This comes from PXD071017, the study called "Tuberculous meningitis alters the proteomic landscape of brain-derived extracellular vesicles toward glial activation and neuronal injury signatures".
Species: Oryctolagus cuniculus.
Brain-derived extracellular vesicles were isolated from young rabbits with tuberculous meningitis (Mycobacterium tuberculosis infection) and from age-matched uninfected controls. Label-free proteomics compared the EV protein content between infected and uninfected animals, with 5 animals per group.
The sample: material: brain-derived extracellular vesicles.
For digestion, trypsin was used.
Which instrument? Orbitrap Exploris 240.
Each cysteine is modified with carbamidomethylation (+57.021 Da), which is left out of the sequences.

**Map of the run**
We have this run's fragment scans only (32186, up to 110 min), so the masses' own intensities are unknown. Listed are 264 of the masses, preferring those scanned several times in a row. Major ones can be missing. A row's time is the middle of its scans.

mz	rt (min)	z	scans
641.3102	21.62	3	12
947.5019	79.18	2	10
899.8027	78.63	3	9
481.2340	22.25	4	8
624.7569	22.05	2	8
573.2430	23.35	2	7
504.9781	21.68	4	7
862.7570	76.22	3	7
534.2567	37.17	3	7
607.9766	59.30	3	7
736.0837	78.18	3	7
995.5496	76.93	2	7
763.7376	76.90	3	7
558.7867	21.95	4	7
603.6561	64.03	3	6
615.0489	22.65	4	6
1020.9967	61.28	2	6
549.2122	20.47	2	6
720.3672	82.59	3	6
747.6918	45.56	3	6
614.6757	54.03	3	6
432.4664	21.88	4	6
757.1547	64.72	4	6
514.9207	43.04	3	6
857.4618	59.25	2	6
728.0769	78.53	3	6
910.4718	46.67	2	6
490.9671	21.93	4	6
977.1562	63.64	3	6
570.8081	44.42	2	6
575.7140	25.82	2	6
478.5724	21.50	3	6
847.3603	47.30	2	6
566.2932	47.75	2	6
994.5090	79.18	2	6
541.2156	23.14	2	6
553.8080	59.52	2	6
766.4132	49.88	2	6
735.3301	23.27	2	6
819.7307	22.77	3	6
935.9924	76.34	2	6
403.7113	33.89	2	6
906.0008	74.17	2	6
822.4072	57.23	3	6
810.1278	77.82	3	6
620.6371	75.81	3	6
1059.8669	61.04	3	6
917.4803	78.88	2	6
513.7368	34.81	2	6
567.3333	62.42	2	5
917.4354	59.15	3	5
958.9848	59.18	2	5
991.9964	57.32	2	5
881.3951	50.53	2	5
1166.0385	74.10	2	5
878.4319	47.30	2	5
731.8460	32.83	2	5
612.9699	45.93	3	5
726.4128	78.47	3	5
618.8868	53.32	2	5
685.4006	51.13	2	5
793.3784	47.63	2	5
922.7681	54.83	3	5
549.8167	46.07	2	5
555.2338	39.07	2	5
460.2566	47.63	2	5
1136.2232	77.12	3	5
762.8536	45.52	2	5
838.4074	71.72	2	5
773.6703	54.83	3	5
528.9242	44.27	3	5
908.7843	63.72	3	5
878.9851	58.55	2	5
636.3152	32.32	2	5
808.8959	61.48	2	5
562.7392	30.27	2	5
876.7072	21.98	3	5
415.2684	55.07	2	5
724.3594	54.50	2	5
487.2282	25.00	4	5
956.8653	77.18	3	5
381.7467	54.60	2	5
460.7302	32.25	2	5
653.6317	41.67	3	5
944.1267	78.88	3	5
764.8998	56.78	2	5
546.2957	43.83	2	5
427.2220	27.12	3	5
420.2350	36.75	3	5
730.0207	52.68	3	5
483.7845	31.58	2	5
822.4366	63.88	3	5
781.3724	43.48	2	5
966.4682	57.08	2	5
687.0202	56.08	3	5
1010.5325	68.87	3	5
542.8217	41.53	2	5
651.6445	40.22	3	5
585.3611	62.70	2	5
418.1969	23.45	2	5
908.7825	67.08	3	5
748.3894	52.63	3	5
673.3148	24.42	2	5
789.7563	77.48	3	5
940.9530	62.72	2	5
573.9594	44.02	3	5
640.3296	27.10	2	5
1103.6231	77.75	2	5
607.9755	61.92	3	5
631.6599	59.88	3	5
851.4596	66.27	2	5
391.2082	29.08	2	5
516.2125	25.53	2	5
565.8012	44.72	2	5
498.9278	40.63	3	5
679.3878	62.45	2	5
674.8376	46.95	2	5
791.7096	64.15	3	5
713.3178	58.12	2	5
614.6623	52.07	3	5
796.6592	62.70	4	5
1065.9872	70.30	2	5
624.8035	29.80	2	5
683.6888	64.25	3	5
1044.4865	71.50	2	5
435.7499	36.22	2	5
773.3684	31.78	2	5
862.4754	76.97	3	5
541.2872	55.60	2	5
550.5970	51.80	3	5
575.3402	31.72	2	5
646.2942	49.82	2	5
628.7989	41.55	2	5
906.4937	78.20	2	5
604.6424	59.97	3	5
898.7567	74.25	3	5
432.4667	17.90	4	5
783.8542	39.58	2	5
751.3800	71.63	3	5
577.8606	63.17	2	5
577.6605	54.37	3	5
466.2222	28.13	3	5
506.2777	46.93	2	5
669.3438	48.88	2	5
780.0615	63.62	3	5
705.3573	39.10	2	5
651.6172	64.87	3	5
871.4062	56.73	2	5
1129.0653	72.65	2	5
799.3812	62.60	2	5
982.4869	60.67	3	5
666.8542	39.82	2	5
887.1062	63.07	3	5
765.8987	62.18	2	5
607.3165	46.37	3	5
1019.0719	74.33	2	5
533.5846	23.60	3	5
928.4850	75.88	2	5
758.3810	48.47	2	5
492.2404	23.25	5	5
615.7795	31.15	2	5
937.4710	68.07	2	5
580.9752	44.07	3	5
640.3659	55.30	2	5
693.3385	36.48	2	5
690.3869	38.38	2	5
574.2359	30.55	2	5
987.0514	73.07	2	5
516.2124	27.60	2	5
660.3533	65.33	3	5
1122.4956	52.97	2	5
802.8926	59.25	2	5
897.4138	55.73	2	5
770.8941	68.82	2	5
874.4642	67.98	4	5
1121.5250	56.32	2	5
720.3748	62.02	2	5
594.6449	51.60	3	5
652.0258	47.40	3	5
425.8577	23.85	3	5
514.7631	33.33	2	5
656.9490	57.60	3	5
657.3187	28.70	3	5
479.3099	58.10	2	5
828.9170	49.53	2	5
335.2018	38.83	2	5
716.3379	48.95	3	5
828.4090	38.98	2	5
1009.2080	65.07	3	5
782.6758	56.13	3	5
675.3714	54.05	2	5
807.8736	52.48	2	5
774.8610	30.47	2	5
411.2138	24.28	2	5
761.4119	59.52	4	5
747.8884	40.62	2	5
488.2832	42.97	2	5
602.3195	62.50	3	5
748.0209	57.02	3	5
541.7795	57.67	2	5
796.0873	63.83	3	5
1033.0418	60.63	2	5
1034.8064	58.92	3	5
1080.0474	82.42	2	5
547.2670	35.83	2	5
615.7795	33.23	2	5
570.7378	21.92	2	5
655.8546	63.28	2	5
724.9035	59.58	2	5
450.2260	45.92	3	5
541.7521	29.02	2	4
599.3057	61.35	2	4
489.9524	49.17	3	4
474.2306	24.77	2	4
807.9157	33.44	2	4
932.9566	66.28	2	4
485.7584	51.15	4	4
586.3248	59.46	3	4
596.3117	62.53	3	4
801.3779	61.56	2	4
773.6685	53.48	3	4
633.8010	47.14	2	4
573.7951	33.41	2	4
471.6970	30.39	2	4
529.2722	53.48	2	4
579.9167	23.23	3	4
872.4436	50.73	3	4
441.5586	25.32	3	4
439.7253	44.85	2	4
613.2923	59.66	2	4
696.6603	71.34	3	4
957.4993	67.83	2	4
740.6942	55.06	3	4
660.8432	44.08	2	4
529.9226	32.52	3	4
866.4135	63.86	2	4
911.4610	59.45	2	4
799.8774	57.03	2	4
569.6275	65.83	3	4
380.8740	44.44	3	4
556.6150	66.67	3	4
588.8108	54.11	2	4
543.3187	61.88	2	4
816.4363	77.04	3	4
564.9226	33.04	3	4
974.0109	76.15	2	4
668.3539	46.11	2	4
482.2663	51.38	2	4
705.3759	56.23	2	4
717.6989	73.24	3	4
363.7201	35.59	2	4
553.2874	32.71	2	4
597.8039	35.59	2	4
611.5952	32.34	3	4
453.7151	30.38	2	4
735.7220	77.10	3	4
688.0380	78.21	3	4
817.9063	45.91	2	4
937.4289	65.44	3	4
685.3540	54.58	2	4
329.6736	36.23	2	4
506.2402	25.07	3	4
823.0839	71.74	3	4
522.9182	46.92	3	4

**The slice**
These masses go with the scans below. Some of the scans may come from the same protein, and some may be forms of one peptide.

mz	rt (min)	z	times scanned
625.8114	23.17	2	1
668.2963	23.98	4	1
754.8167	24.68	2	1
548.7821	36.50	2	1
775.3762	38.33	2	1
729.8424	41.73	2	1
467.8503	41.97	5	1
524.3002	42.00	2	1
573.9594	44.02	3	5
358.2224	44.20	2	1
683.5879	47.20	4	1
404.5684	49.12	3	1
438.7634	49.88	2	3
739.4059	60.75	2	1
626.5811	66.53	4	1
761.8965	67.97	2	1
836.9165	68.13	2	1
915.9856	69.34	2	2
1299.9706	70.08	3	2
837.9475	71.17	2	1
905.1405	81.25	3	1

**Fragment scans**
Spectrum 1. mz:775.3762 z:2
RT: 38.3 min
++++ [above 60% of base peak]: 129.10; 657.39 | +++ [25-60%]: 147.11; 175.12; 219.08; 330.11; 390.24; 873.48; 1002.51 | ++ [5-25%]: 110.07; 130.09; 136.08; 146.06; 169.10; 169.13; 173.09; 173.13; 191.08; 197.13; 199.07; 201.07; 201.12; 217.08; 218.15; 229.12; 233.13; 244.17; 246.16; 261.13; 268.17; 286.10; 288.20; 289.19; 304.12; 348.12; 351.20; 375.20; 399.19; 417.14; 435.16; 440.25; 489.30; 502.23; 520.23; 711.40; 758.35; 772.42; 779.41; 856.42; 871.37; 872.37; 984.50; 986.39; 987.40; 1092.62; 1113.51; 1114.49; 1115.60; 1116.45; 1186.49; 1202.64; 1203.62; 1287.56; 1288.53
Assigned peaks: y1-H2O+ (129.10); y1-NH3+ (130.09); y1+ (147.11); int PA (169.10); int TA (173.09); a2+ (191.08); int SE-H2O (199.07); b2-H2O+ (201.07); y2-NH3+ (201.12); int SE (217.08); y2+ (218.15); b2+ (219.08); int PAV (268.17); int SES-H2O (286.10); y3+ (289.19); int SES (304.12); b3-H2O+ (330.11); b3+ (348.12); y4+ (390.24); b4-H2O+ (417.14); b4+ (435.16); int PAVTA (440.25); y5+ (489.30); y7+ (657.39); y8+ (772.42); y10-H2O+ (984.50); y10+ (1002.51); y11+ (1115.60); y12+ (1202.64)
Shortlist:
#1 MSESLETDPAVTAAK, probability 99%
From: Ras-related protein Rab-3 (RAB3C, A0A5F9CES1)

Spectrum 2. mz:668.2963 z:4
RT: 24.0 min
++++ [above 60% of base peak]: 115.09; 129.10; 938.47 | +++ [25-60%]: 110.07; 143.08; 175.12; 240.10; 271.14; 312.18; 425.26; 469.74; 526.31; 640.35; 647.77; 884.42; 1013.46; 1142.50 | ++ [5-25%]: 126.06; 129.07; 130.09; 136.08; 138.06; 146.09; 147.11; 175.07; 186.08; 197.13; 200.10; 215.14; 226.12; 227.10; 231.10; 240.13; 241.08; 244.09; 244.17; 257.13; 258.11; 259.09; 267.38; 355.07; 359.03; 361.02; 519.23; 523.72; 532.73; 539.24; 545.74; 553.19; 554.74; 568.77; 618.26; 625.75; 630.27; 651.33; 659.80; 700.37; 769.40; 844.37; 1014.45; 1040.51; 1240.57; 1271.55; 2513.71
Assigned peaks: Imm-H (110.07); a2+ (115.09); b2+ (143.08); y1+ (175.12); b3+ (271.14); y2+ (312.18); y3+ (425.26); y4+ (526.31); y5+ (640.35); y6+ (769.40); y7+ (884.42); y8+ (1013.46); y9+ (1142.50); y10+ (1271.55)
Shortlist:
#1 AAQQQEDKEQNEEEEDENTIHR, probability 99%
From: Immunoglobulin binding protein 1 (IGBP1, G1T1C5)

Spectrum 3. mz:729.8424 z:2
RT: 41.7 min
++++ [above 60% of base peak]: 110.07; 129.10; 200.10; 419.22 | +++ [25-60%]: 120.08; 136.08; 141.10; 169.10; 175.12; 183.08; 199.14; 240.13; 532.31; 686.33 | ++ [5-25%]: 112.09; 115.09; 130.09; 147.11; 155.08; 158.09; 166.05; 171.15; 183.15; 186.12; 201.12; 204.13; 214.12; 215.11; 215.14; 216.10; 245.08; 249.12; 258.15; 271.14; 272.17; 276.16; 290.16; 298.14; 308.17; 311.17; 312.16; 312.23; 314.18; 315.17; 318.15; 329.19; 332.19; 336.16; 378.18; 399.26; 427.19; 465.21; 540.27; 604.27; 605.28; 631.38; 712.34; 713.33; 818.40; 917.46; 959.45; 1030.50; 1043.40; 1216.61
Assigned peaks: Imm-R-NH3 (112.09); y1-NH3+ (158.09); y1+ (175.12); a3+ (258.15); y2+ (272.17)
Shortlist:
#1 [Acetyl]-AATAAEAAASGSGEPR, probability 50%
#2 APEEQPM[Oxidation]QAGSLGK, probability 20%
Different peptides fit this precursor.
From: Hypoxia inducible factor 1 subunit alpha inhibitor (HIF1AN, A0A5F9CRN1), if the peptide is right

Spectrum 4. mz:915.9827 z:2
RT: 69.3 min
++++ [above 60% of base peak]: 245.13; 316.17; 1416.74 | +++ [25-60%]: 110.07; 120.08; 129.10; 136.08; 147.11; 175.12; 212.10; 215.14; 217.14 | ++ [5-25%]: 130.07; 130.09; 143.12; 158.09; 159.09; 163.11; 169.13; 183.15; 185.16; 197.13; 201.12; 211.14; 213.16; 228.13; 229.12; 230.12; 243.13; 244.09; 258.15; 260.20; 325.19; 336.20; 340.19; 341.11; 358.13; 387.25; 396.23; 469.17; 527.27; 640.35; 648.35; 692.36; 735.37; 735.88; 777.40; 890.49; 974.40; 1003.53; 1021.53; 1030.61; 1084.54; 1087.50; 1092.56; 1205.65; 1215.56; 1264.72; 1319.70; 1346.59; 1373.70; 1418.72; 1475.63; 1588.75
Assigned peaks: y1-H2O+ (129.10); y1-NH3+ (130.09); y1+ (147.11); a2+ (217.14); b2+ (245.13); b3+ (316.17); int PNL (325.19); int PNLA (396.23); int PNLAM (527.27); int PNLAML (640.35); y6+ (648.35); y7+ (777.40); y8+ (890.49); y9-H2O+ (1003.53); y9+ (1021.53); y10+ (1092.56); y11+ (1205.65); y12+ (1319.70); y13+ (1416.74)
Shortlist:
#1 LMAVPNLAMLETVDSVK, probability 90%
From: Pyridoxal phosphate binding protein (G1TJW8)
Further peaks fit a co-eluting peptide: FPLEMQIYCFDVDR [z=2] - y1+ (175.12); y7+ (974.40); y8+ (1087.50); y10+ (1346.59); y11+ (1475.63)

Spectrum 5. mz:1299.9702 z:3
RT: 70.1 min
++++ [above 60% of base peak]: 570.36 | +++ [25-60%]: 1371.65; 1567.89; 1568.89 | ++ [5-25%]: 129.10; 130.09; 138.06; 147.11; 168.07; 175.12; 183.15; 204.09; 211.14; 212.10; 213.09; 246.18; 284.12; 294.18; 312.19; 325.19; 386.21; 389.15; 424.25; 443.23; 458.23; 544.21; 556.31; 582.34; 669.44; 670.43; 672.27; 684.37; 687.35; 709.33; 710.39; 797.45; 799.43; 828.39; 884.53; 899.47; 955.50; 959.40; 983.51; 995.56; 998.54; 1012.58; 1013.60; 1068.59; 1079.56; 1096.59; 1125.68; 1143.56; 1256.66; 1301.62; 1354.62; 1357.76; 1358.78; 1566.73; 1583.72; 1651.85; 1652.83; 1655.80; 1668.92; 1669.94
Assigned peaks: no assignments
Shortlist: unidentified

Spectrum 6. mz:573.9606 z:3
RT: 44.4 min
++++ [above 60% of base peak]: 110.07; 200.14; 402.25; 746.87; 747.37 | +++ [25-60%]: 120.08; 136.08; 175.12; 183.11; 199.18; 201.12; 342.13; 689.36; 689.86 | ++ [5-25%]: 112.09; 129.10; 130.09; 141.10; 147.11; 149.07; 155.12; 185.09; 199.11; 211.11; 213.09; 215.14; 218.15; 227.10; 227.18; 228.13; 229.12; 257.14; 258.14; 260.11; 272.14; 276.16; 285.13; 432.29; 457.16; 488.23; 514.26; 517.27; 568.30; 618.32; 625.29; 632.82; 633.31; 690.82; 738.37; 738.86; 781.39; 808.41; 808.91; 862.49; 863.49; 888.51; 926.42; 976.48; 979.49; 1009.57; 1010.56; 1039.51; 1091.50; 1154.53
Assigned peaks: no assignments
Shortlist: none found
Several fragments fit a peptide of similar m/z: LLDPEDISVDHPDEK [z=3] - y1+ (147.11); b2+ (227.18); y2+ (276.16); y4+ (488.23); b5+ (568.30); y5+ (625.29); y8+ (926.42); y9+ (1039.51); y10+ (1154.53)

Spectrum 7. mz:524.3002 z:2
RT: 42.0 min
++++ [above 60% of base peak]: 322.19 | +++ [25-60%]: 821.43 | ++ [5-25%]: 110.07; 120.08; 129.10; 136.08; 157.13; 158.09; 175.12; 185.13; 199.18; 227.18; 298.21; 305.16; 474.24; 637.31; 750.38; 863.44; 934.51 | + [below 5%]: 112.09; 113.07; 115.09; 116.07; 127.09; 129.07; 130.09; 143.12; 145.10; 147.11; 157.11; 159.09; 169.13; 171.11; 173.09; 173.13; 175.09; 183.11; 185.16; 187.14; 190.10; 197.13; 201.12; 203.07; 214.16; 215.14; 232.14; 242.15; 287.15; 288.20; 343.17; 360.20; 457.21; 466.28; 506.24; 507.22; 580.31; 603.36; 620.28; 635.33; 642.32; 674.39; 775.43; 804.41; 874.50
Assigned peaks: Imm-R-NH3 (112.09); Imm-Y (136.08); y1-H2O+ (157.11); int LA-CO (157.13); y1-NH3+ (158.09); y1+ (175.12); int LA (185.13); a2+ (199.18); b2+ (227.18); y2+ (232.14); b3+ (298.21); y3-NH3+ (343.17); y3+ (360.20); y4-NH3+ (457.21); y4+ (474.24); y5-NH3+ (620.28); y5+ (637.31); y7+ (821.43); y8+ (934.51)
Shortlist:
#1 LLALYNQGR, probability 99%
From: Synaptic vesicle membrane protein VAT-1 homolog (BRCA1, A0A5F9DMG2)

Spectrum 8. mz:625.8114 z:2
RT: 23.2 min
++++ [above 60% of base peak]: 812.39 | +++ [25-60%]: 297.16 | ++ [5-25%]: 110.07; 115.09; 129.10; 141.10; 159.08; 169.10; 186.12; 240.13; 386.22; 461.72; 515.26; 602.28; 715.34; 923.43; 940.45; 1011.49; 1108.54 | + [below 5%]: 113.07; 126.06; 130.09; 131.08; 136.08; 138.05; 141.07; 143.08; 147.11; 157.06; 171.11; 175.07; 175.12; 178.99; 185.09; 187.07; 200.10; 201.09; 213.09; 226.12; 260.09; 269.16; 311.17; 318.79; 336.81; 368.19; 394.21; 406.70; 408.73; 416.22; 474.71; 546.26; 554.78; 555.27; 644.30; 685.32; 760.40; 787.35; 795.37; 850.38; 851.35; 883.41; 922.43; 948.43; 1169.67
Assigned peaks: a2+ (115.09); int AP-CO (141.10); b2+ (143.08); int EG-CO (159.08); int AP (169.10); y1+ (175.12); int EG (187.07); int AQ (200.10); int AE (201.09); int QP (226.12); b3+ (240.13); int PAQ (297.16); b4+ (311.17); int APAQ (368.19); y4+ (386.22); int PAQP (394.21); y8++ (406.70); y9-H2O++ (461.72); y5+ (515.26); y11-NH3++ (546.26); y11++ (554.78); y6+ (644.30); y7+ (715.34); y8-NH3+ (795.37); y8+ (812.39); b10+ (922.43); y9+ (940.45); y10+ (1011.49); y11+ (1108.54)
Shortlist:
#1 AAPAQPAEEGPGR, probability 99%
From: Eukaryotic translation initiation factor 4B (EIF4B, A0A5F9DCT3)

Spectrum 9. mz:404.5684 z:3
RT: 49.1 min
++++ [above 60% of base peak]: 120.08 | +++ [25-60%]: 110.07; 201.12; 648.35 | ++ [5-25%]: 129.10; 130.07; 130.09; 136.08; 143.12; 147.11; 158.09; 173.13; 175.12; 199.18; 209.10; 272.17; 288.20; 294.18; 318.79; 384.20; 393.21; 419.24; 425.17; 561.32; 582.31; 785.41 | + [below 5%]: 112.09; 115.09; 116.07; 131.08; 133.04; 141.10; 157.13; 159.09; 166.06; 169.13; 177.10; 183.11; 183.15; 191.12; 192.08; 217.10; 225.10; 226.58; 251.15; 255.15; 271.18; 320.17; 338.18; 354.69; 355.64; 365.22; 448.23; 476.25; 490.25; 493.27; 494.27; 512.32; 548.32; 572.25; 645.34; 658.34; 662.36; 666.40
Assigned peaks: Imm-H (110.07); Imm-R-NH3 (112.09); Imm-C(cam) (133.04); y1-NH3+ (158.09); y1+ (175.12); a2+ (199.18); y2-NH3+ (271.18); y2+ (288.20); int SLH-H2O (320.17); int SLH (338.18); y6-H2O++ (384.20); y6++ (393.21); y3+ (448.23); y8++ (493.27); y4+ (561.32); y5+ (648.35); y6+ (785.41)
Shortlist:
#1 LISLHSLCLR, probability 99%
From: Leucine rich repeat transmembrane neuronal 1 (LRRTM1, A0A5F9C135)

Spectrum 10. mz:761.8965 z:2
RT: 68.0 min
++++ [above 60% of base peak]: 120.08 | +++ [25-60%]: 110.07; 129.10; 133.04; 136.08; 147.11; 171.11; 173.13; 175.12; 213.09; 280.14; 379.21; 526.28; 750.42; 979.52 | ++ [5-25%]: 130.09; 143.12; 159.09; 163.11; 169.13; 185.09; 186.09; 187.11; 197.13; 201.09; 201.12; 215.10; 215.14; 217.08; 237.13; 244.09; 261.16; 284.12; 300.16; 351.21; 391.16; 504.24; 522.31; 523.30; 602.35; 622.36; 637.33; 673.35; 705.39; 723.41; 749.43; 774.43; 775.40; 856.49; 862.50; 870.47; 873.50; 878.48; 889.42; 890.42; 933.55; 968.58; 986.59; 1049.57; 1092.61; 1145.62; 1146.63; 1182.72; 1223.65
Assigned peaks: Imm-F (120.08); a2+ (143.12); b2+ (171.11); y1+ (175.12); b3+ (300.16); y4+ (522.31); b5-H2O+ (526.28); y5+ (637.33); y6+ (750.42); y7+ (878.48); y8+ (979.52); y9+ (1092.61); y10+ (1223.65)
Shortlist:
#1 VAEMLTQLDLFSR, probability 99%
From: Immunoglobulin binding protein 1 (IGBP1, G1T1C5)
Further peaks fit a co-eluting peptide: AAHVFFTDSCPDALFNELVK [z=3] - y1+ (147.11); b3+ (280.14); b4+ (379.21); y5+ (602.35); b6+ (673.35); y6+ (749.43); b8+ (889.42); y8+ (933.55); y10+ (1145.62)

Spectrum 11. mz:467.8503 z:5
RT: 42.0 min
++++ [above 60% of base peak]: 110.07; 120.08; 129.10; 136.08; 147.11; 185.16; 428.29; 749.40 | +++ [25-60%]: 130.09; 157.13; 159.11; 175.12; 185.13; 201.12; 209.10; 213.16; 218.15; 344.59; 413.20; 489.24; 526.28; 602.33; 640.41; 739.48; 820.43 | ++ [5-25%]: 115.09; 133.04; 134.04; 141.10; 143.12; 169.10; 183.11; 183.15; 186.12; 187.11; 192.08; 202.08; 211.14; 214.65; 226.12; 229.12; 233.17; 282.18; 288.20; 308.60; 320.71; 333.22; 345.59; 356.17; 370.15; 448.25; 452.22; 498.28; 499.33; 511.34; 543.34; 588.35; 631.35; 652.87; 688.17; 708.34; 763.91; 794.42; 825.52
Assigned peaks: Imm-H (110.07); Imm-F (120.08); y1-H2O+ (129.10); y1-NH3+ (130.09); y1+ (147.11); b2+ (209.10); y4-H2O++ (214.65); y6++ (320.71); y3+ (333.22); b3+ (356.17); b4+ (413.20); y4-H2O+ (428.29); a5+ (498.28); b5+ (526.28); y6+ (640.41); y14++ (763.91); y8+ (825.52)
Shortlist:
#1 AHFGLPSVEAEDKEGKPPISVK, probability 90%
From: MHD domain-containing protein (A0A5F9C5D0)

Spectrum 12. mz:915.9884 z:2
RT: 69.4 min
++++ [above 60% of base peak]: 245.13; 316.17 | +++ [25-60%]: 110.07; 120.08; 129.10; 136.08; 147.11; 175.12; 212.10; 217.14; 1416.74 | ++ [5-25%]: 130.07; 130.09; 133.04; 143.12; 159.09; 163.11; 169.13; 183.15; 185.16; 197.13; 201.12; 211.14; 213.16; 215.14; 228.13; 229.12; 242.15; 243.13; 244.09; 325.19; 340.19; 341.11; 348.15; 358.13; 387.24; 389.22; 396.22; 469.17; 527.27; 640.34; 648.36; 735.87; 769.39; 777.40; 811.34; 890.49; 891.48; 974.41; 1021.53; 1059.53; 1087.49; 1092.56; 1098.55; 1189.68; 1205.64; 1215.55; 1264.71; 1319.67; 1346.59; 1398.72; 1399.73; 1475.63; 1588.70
The same precursor as scan 4 and at about the same time. Shared peaks include that scan's y6+, y7+, y8+, y9+, y10+, y11+, y12+ and y13+.
Assigned peaks: y1-H2O+ (129.10); y1-NH3+ (130.09); y1+ (147.11); int VP-CO (169.13); int VP (197.13); int TV (201.12); int PN (212.10); int LE-CO (215.14); a2+ (217.14); int NL (228.13); int LE (243.13); b2+ (245.13); b3+ (316.17); int PNL (325.19); int PNLA (396.22); int PNLAM (527.27); y6+ (648.36); y7+ (777.40); y8+ (890.49); y9+ (1021.53); y10+ (1092.56); y11+ (1205.64); y12+ (1319.67); y13-H2O+ (1398.72); y13-H2O+ 13C (1399.73); y13+ (1416.74)
Shortlist:
#1 LMAVPNLAMLETVDSVK, probability 99%
From: Pyridoxal phosphate binding protein (G1TJW8)
Further peaks fit a co-eluting peptide: FPLEMQIYCFDVDR [z=2] - y1+ (175.12); y6+ (811.34); y7+ (974.41); y8+ (1087.49); y9+ (1215.55); y10+ (1346.59); y11+ (1475.63)

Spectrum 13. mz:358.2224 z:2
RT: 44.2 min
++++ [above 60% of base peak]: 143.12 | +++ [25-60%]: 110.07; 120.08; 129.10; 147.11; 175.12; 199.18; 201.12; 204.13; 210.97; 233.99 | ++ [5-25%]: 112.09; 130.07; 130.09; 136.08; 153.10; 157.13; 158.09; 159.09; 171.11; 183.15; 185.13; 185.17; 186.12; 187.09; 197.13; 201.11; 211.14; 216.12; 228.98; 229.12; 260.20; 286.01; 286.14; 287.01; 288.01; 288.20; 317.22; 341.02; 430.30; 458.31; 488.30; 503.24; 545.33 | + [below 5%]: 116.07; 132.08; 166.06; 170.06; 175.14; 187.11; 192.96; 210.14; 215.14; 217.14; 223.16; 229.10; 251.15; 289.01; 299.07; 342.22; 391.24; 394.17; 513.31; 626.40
Assigned peaks: y1-H2O+ (129.10); y1-NH3+ (130.09); a2+ (143.12); y1+ (147.11); b2-H2O+ (153.10); b2+ (171.11); y2-H2O+ (186.12); y2-NH3+ (187.11); y2+ (204.13); b3+ (286.14); y3+ (317.22); y4+ (430.30); y5+ (545.33)
Shortlist:
#1 GLDLLGK, probability 99%
From: Immunoglobulin binding protein 1 (IGBP1, G1T1C5)

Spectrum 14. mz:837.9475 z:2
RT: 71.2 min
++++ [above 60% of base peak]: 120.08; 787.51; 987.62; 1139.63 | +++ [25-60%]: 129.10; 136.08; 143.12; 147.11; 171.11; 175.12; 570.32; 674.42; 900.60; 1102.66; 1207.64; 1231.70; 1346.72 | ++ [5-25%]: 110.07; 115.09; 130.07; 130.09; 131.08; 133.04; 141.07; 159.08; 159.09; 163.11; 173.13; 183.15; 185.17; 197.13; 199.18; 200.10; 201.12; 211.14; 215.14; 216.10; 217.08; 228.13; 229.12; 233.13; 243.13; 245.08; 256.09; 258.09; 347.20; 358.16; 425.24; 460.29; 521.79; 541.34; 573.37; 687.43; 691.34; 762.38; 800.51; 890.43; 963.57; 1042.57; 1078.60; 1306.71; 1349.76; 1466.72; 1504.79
Assigned peaks: a2+ (143.12); b2+ (171.11); y1+ (175.12); b3+ (228.13); y3+ (347.20); y4+ (460.29); y5+ (573.37); y6+ (674.42); y7+ (787.51); y8+ (900.60); y9+ (987.62); y10+ (1102.66); y11+ (1231.70); y12+ (1346.72); y14+ (1504.79)
Shortlist:
#1 GLGTDEDSILTLLTAR, probability 99%
From: Annexin (ANXA5, G1TED6)
Further peaks fit a co-eluting peptide: LPCVEDYLSVVLNR [z=2] - b2+ (211.14); y8+ (963.57); y10+ (1207.64); y11+ (1306.71); y12+ (1466.72)

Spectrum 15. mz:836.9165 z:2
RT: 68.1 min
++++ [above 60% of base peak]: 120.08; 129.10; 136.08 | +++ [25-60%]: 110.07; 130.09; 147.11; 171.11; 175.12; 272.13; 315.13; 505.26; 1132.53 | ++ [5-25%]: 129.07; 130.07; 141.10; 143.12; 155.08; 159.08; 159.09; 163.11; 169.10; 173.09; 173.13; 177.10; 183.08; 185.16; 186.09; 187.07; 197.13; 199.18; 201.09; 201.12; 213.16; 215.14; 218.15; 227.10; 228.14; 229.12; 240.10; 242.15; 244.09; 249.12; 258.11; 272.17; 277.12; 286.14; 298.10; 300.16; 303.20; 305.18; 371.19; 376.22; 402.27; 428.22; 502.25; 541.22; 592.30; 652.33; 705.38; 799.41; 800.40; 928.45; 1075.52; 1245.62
Assigned peaks: Imm-F (120.08); y1-H2O+ (129.10); y1-NH3+ (130.09); a2+ (143.12); y1+ (147.11); b2+ (171.11); y2-NH3+ (201.12); y2+ (218.15); b3+ (300.16); y3+ (305.18); int GEQ (315.13); int EQL (371.19); y4+ (376.22); b4+ (428.22); y5+ (505.26); y6+ (652.33); y7+ (799.41); y8+ (928.45); y9+ (1075.52); y10+ (1132.53); y11+ (1245.62)
Shortlist:
#1 LGEQLGFEFFEASAK, probability 99%
From: Ras-related protein Rab-3 (RAB3C, A0A5F9CES1)

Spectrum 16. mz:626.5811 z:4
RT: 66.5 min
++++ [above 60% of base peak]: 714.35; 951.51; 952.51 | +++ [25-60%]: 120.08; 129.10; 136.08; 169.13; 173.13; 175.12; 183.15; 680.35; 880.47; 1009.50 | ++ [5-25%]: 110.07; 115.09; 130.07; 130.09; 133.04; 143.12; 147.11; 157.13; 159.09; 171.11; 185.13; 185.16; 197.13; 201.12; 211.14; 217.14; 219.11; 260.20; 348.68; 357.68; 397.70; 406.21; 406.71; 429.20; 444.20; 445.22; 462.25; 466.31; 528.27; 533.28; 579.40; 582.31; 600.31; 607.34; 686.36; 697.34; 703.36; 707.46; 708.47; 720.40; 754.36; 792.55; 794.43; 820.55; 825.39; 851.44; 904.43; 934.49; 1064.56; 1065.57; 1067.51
Assigned peaks: no assignments
Shortlist: unknown

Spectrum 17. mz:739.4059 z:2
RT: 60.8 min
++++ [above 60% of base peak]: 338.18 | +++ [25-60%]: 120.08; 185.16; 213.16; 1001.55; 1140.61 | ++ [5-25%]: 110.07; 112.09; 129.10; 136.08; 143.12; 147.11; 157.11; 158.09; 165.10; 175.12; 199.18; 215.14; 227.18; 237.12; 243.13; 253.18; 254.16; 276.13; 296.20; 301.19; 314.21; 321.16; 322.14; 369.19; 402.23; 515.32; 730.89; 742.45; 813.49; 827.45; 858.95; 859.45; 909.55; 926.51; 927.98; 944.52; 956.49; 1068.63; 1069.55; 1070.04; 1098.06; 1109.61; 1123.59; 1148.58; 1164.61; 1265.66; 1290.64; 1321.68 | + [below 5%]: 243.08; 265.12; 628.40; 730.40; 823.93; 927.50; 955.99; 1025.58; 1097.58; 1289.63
Assigned peaks: y1-H2O+ (129.10); Imm-Y (136.08); y1+ (147.11); a2+ (185.16); b2+ (213.16); b3-H2O+ (296.20); y3+ (301.19); b3+ (314.21); int TYG (322.14); y4+ (402.23); y5+ (515.32); y6+ (628.40); y7+ (742.45); y8+ (813.49); y9-H2O+ (926.51); y9-NH3+ (927.50); y9+ (944.52); y10+ (1001.55); y11+ (1164.61); y12+ (1265.66)
Shortlist:
#1 VITYGMANLLTGPK, probability 99%
From: Synaptic vesicle membrane protein VAT-1 homolog (BRCA1, A0A5F9DMG2)
Further peaks fit a co-eluting peptide: RPDLLTMVVDYR [z=2] - y1+ (175.12); b2+ (254.16); y2+ (338.18); b3+ (369.19); b7+ (827.45); b9+ (1025.58); y9+ (1109.61); b10+ (1140.61); y11+ (1321.68)

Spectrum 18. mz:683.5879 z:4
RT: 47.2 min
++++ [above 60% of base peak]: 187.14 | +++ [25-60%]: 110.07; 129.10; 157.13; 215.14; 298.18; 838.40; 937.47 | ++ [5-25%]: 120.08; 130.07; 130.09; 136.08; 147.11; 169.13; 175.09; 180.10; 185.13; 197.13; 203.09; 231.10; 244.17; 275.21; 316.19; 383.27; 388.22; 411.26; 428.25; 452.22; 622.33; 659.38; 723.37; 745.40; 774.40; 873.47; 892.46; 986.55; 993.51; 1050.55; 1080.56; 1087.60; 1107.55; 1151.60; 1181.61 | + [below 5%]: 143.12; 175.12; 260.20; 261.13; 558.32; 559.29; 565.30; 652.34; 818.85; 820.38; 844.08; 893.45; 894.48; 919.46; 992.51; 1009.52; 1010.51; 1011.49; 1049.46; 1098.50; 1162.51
Assigned peaks: Imm-H (110.07); y1-H2O+ (129.10); y1-NH3+ (130.09); Imm-Y (136.08); y1+ (147.11); a2+ (157.13); b2+ (185.13); y2+ (275.21); y8+ (1009.52); y9+ (1080.56); y10+ (1181.61)
Shortlist:
#1 ALQEN[Deamidated]GVTHAIDYHTADYVDEIKK, probability 65%
#2 ALQENGVTHAIDYHTADYVDEIKK at M+1, probability 25%
Deamidation and a 13C precursor both add about 1 Da.
From: Synaptic vesicle membrane protein VAT-1 homolog (BRCA1, A0A5F9DMG2)

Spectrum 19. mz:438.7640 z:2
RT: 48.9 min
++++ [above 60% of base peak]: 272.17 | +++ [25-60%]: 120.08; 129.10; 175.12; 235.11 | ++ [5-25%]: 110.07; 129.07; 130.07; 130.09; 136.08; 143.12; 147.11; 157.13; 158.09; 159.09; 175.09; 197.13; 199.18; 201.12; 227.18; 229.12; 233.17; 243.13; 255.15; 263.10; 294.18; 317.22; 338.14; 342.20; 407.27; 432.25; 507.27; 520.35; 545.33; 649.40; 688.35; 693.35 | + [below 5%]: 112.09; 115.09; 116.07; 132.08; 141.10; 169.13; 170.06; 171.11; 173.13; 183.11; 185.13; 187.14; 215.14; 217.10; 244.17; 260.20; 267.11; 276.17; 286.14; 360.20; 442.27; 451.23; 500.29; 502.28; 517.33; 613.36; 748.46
Assigned peaks: Imm-F (120.08); b2+ (129.07); y1-H2O+ (129.10); y1-NH3+ (130.09); y1+ (147.11); y2-H2O+ (276.17); y2+ (294.18); int VEI (342.20); y3+ (407.27); y4+ (520.35); y5+ (649.40); y6+ (748.46)
Shortlist:
#1 GAVEIIFK, probability 90%

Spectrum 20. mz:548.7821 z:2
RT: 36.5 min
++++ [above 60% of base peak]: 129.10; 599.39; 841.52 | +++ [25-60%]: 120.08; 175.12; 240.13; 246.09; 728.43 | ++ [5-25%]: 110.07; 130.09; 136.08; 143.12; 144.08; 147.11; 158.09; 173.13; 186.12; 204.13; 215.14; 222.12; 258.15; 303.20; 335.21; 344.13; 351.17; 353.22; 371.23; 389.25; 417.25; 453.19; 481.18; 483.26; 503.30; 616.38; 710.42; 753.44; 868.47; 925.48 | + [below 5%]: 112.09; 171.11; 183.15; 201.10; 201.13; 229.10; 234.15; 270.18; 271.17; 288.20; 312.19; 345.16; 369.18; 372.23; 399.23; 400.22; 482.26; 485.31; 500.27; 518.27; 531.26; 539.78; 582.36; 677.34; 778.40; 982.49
Assigned peaks: Imm-H (110.07); Imm-R-NH3 (112.09); y1-NH3+ (158.09); y1+ (175.12); a2+ (201.10); b2+ (229.10); b3+ (344.13); y8++ (483.26); y4+ (503.30); prec-H2O++ (539.78); y6+ (753.44); y7+ (868.47)
Shortlist:
#1 MPDLHLSQR, probability 75%
#2 MPDHLLSQR, probability 15%
The order of two neighbouring residues is in doubt.
From: Eukaryotic translation initiation factor 4B (EIF4B, A0A5F9DCT3), if the peptide is right

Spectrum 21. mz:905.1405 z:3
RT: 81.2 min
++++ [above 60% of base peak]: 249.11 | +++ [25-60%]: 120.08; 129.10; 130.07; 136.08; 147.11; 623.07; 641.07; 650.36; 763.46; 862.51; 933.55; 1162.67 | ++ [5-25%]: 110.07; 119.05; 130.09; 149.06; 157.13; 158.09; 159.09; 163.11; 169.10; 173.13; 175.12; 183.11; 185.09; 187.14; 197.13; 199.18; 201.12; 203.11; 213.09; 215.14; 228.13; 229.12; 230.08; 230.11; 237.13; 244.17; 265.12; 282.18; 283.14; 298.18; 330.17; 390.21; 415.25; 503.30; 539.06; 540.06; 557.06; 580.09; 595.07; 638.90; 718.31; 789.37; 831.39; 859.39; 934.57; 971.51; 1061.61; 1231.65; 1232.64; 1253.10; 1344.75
Assigned peaks: Imm-F (120.08); Imm-Y (136.08); y1-NH3+ (158.09); y1+ (175.12); a2+ (201.12); b2+ (229.12); b3+ (330.17); y3+ (390.21); y4+ (503.30); y5+ (650.36); b6+ (718.31); y6+ (763.46); b7+ (831.39); y7+ (862.51); y8+ (933.55); y9+ (1061.61); y10+ (1162.67)
Shortlist:
#1 LDTLCDLYETLTITQAVIFINTR, probability 50%
#2 LDTLCDLYETLTITQAVIFLNTR, probability 50%
I/L variants: identical fragment masses.
From: RNA helicase (EIF4A2, A0A5F9C3Q9)

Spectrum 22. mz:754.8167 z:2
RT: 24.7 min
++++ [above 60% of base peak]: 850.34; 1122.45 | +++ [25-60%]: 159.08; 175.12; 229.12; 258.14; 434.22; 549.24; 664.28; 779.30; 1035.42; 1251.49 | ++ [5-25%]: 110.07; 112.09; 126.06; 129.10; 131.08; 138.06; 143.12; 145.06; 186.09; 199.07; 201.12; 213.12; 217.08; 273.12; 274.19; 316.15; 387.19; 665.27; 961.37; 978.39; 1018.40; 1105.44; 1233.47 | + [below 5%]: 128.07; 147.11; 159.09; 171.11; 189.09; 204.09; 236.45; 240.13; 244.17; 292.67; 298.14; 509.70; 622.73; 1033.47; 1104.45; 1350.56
Assigned peaks: Imm-R-NH3 (112.09); a2+ (131.08); int AV-CO (143.12); int SG (145.06); b2+ (159.08); int AV (171.11); y1+ (175.12); int GQ (186.09); int ES-CO (189.09); int ES-H2O (199.07); int VE-CO (201.12); int ES (217.08); int VE (229.12); b3-H2O+ (240.13); b3+ (258.14); int SGQ (273.12); y2+ (274.19); int VES (316.15); b4+ (387.19); y3+ (434.22); y9-NH3++ (509.70); y4+ (549.24); y5+ (664.28); y6+ (779.30); y7+ (850.34); y8-NH3+ (961.37); y8+ (978.39); y9-NH3+ (1018.40); y9+ (1035.42); y10-H2O+ (1104.45); y10+ (1122.45); y11-H2O+ (1233.47); y11+ (1251.49); y12+ (1350.56)
Shortlist:
#1 SAVESGQADDDCVR, probability 99%
From: Immunoglobulin binding protein 1 (IGBP1, G1T1C5)

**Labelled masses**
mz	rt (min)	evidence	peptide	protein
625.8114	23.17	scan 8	AAPAQPAEEGPGR	EIF4B
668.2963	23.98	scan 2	AAQQQEDKEQNEEEEDENTIHR	IGBP1
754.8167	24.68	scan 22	SAVESGQADDDCVR	IGBP1
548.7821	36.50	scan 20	MPDLHLSQR (uncertain)	EIF4B, if the peptide is right
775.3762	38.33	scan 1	MSESLETDPAVTAAK	RAB3C
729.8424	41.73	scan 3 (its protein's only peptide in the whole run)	[Acetyl]-AATAAEAAASGSGEPR (only a guess)	HIF1AN, if the peptide is right (rests on one peptide)
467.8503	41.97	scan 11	AHFGLPSVEAEDKEGKPPISVK	MHD domain-containing protein (A0A5F9C5D0)
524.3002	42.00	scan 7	LLALYNQGR	BRCA1
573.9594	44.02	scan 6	unknown	-
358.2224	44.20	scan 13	GLDLLGK	IGBP1
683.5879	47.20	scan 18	ALQEN[Deamidated]GVTHAIDYHTADYVDEIKK (uncertain)	BRCA1
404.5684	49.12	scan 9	LISLHSLCLR	LRRTM1
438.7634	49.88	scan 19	GAVEIIFK	-
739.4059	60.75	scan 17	VITYGMANLLTGPK	BRCA1
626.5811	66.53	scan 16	unknown	-
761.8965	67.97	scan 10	VAEMLTQLDLFSR	IGBP1
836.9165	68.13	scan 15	LGEQLGFEFFEASAK	RAB3C
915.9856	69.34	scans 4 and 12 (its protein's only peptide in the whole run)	LMAVPNLAMLETVDSVK	Pyridoxal phosphate binding protein (G1TJW8) (rests on one peptide)
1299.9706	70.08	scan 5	unknown	-
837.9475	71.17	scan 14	GLGTDEDSILTLLTAR	ANXA5
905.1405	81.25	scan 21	LDTLCDLYETLTITQAVIFINTR (I or L uncertain)	EIF4A2

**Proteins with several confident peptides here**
- Scans 1 and 15: 2 peptides of Ras-related protein Rab-3 (RAB3C, A0A5F9CES1). These scans cover residues 205-219 and 239-253 of its 271 residues.
- Scans 2, 10, 13 and 22: 4 peptides of Immunoglobulin binding protein 1 (IGBP1, G1T1C5). These scans cover residues 46-65, 178-191 and 296-317 of its 339 residues.
- Scans 7, 17 and 18: 3 peptides of Synaptic vesicle membrane protein VAT-1 homolog (BRCA1, A0A5F9DMG2). These scans cover residues 251-274, 305-318 and 368-376 of its 416 residues.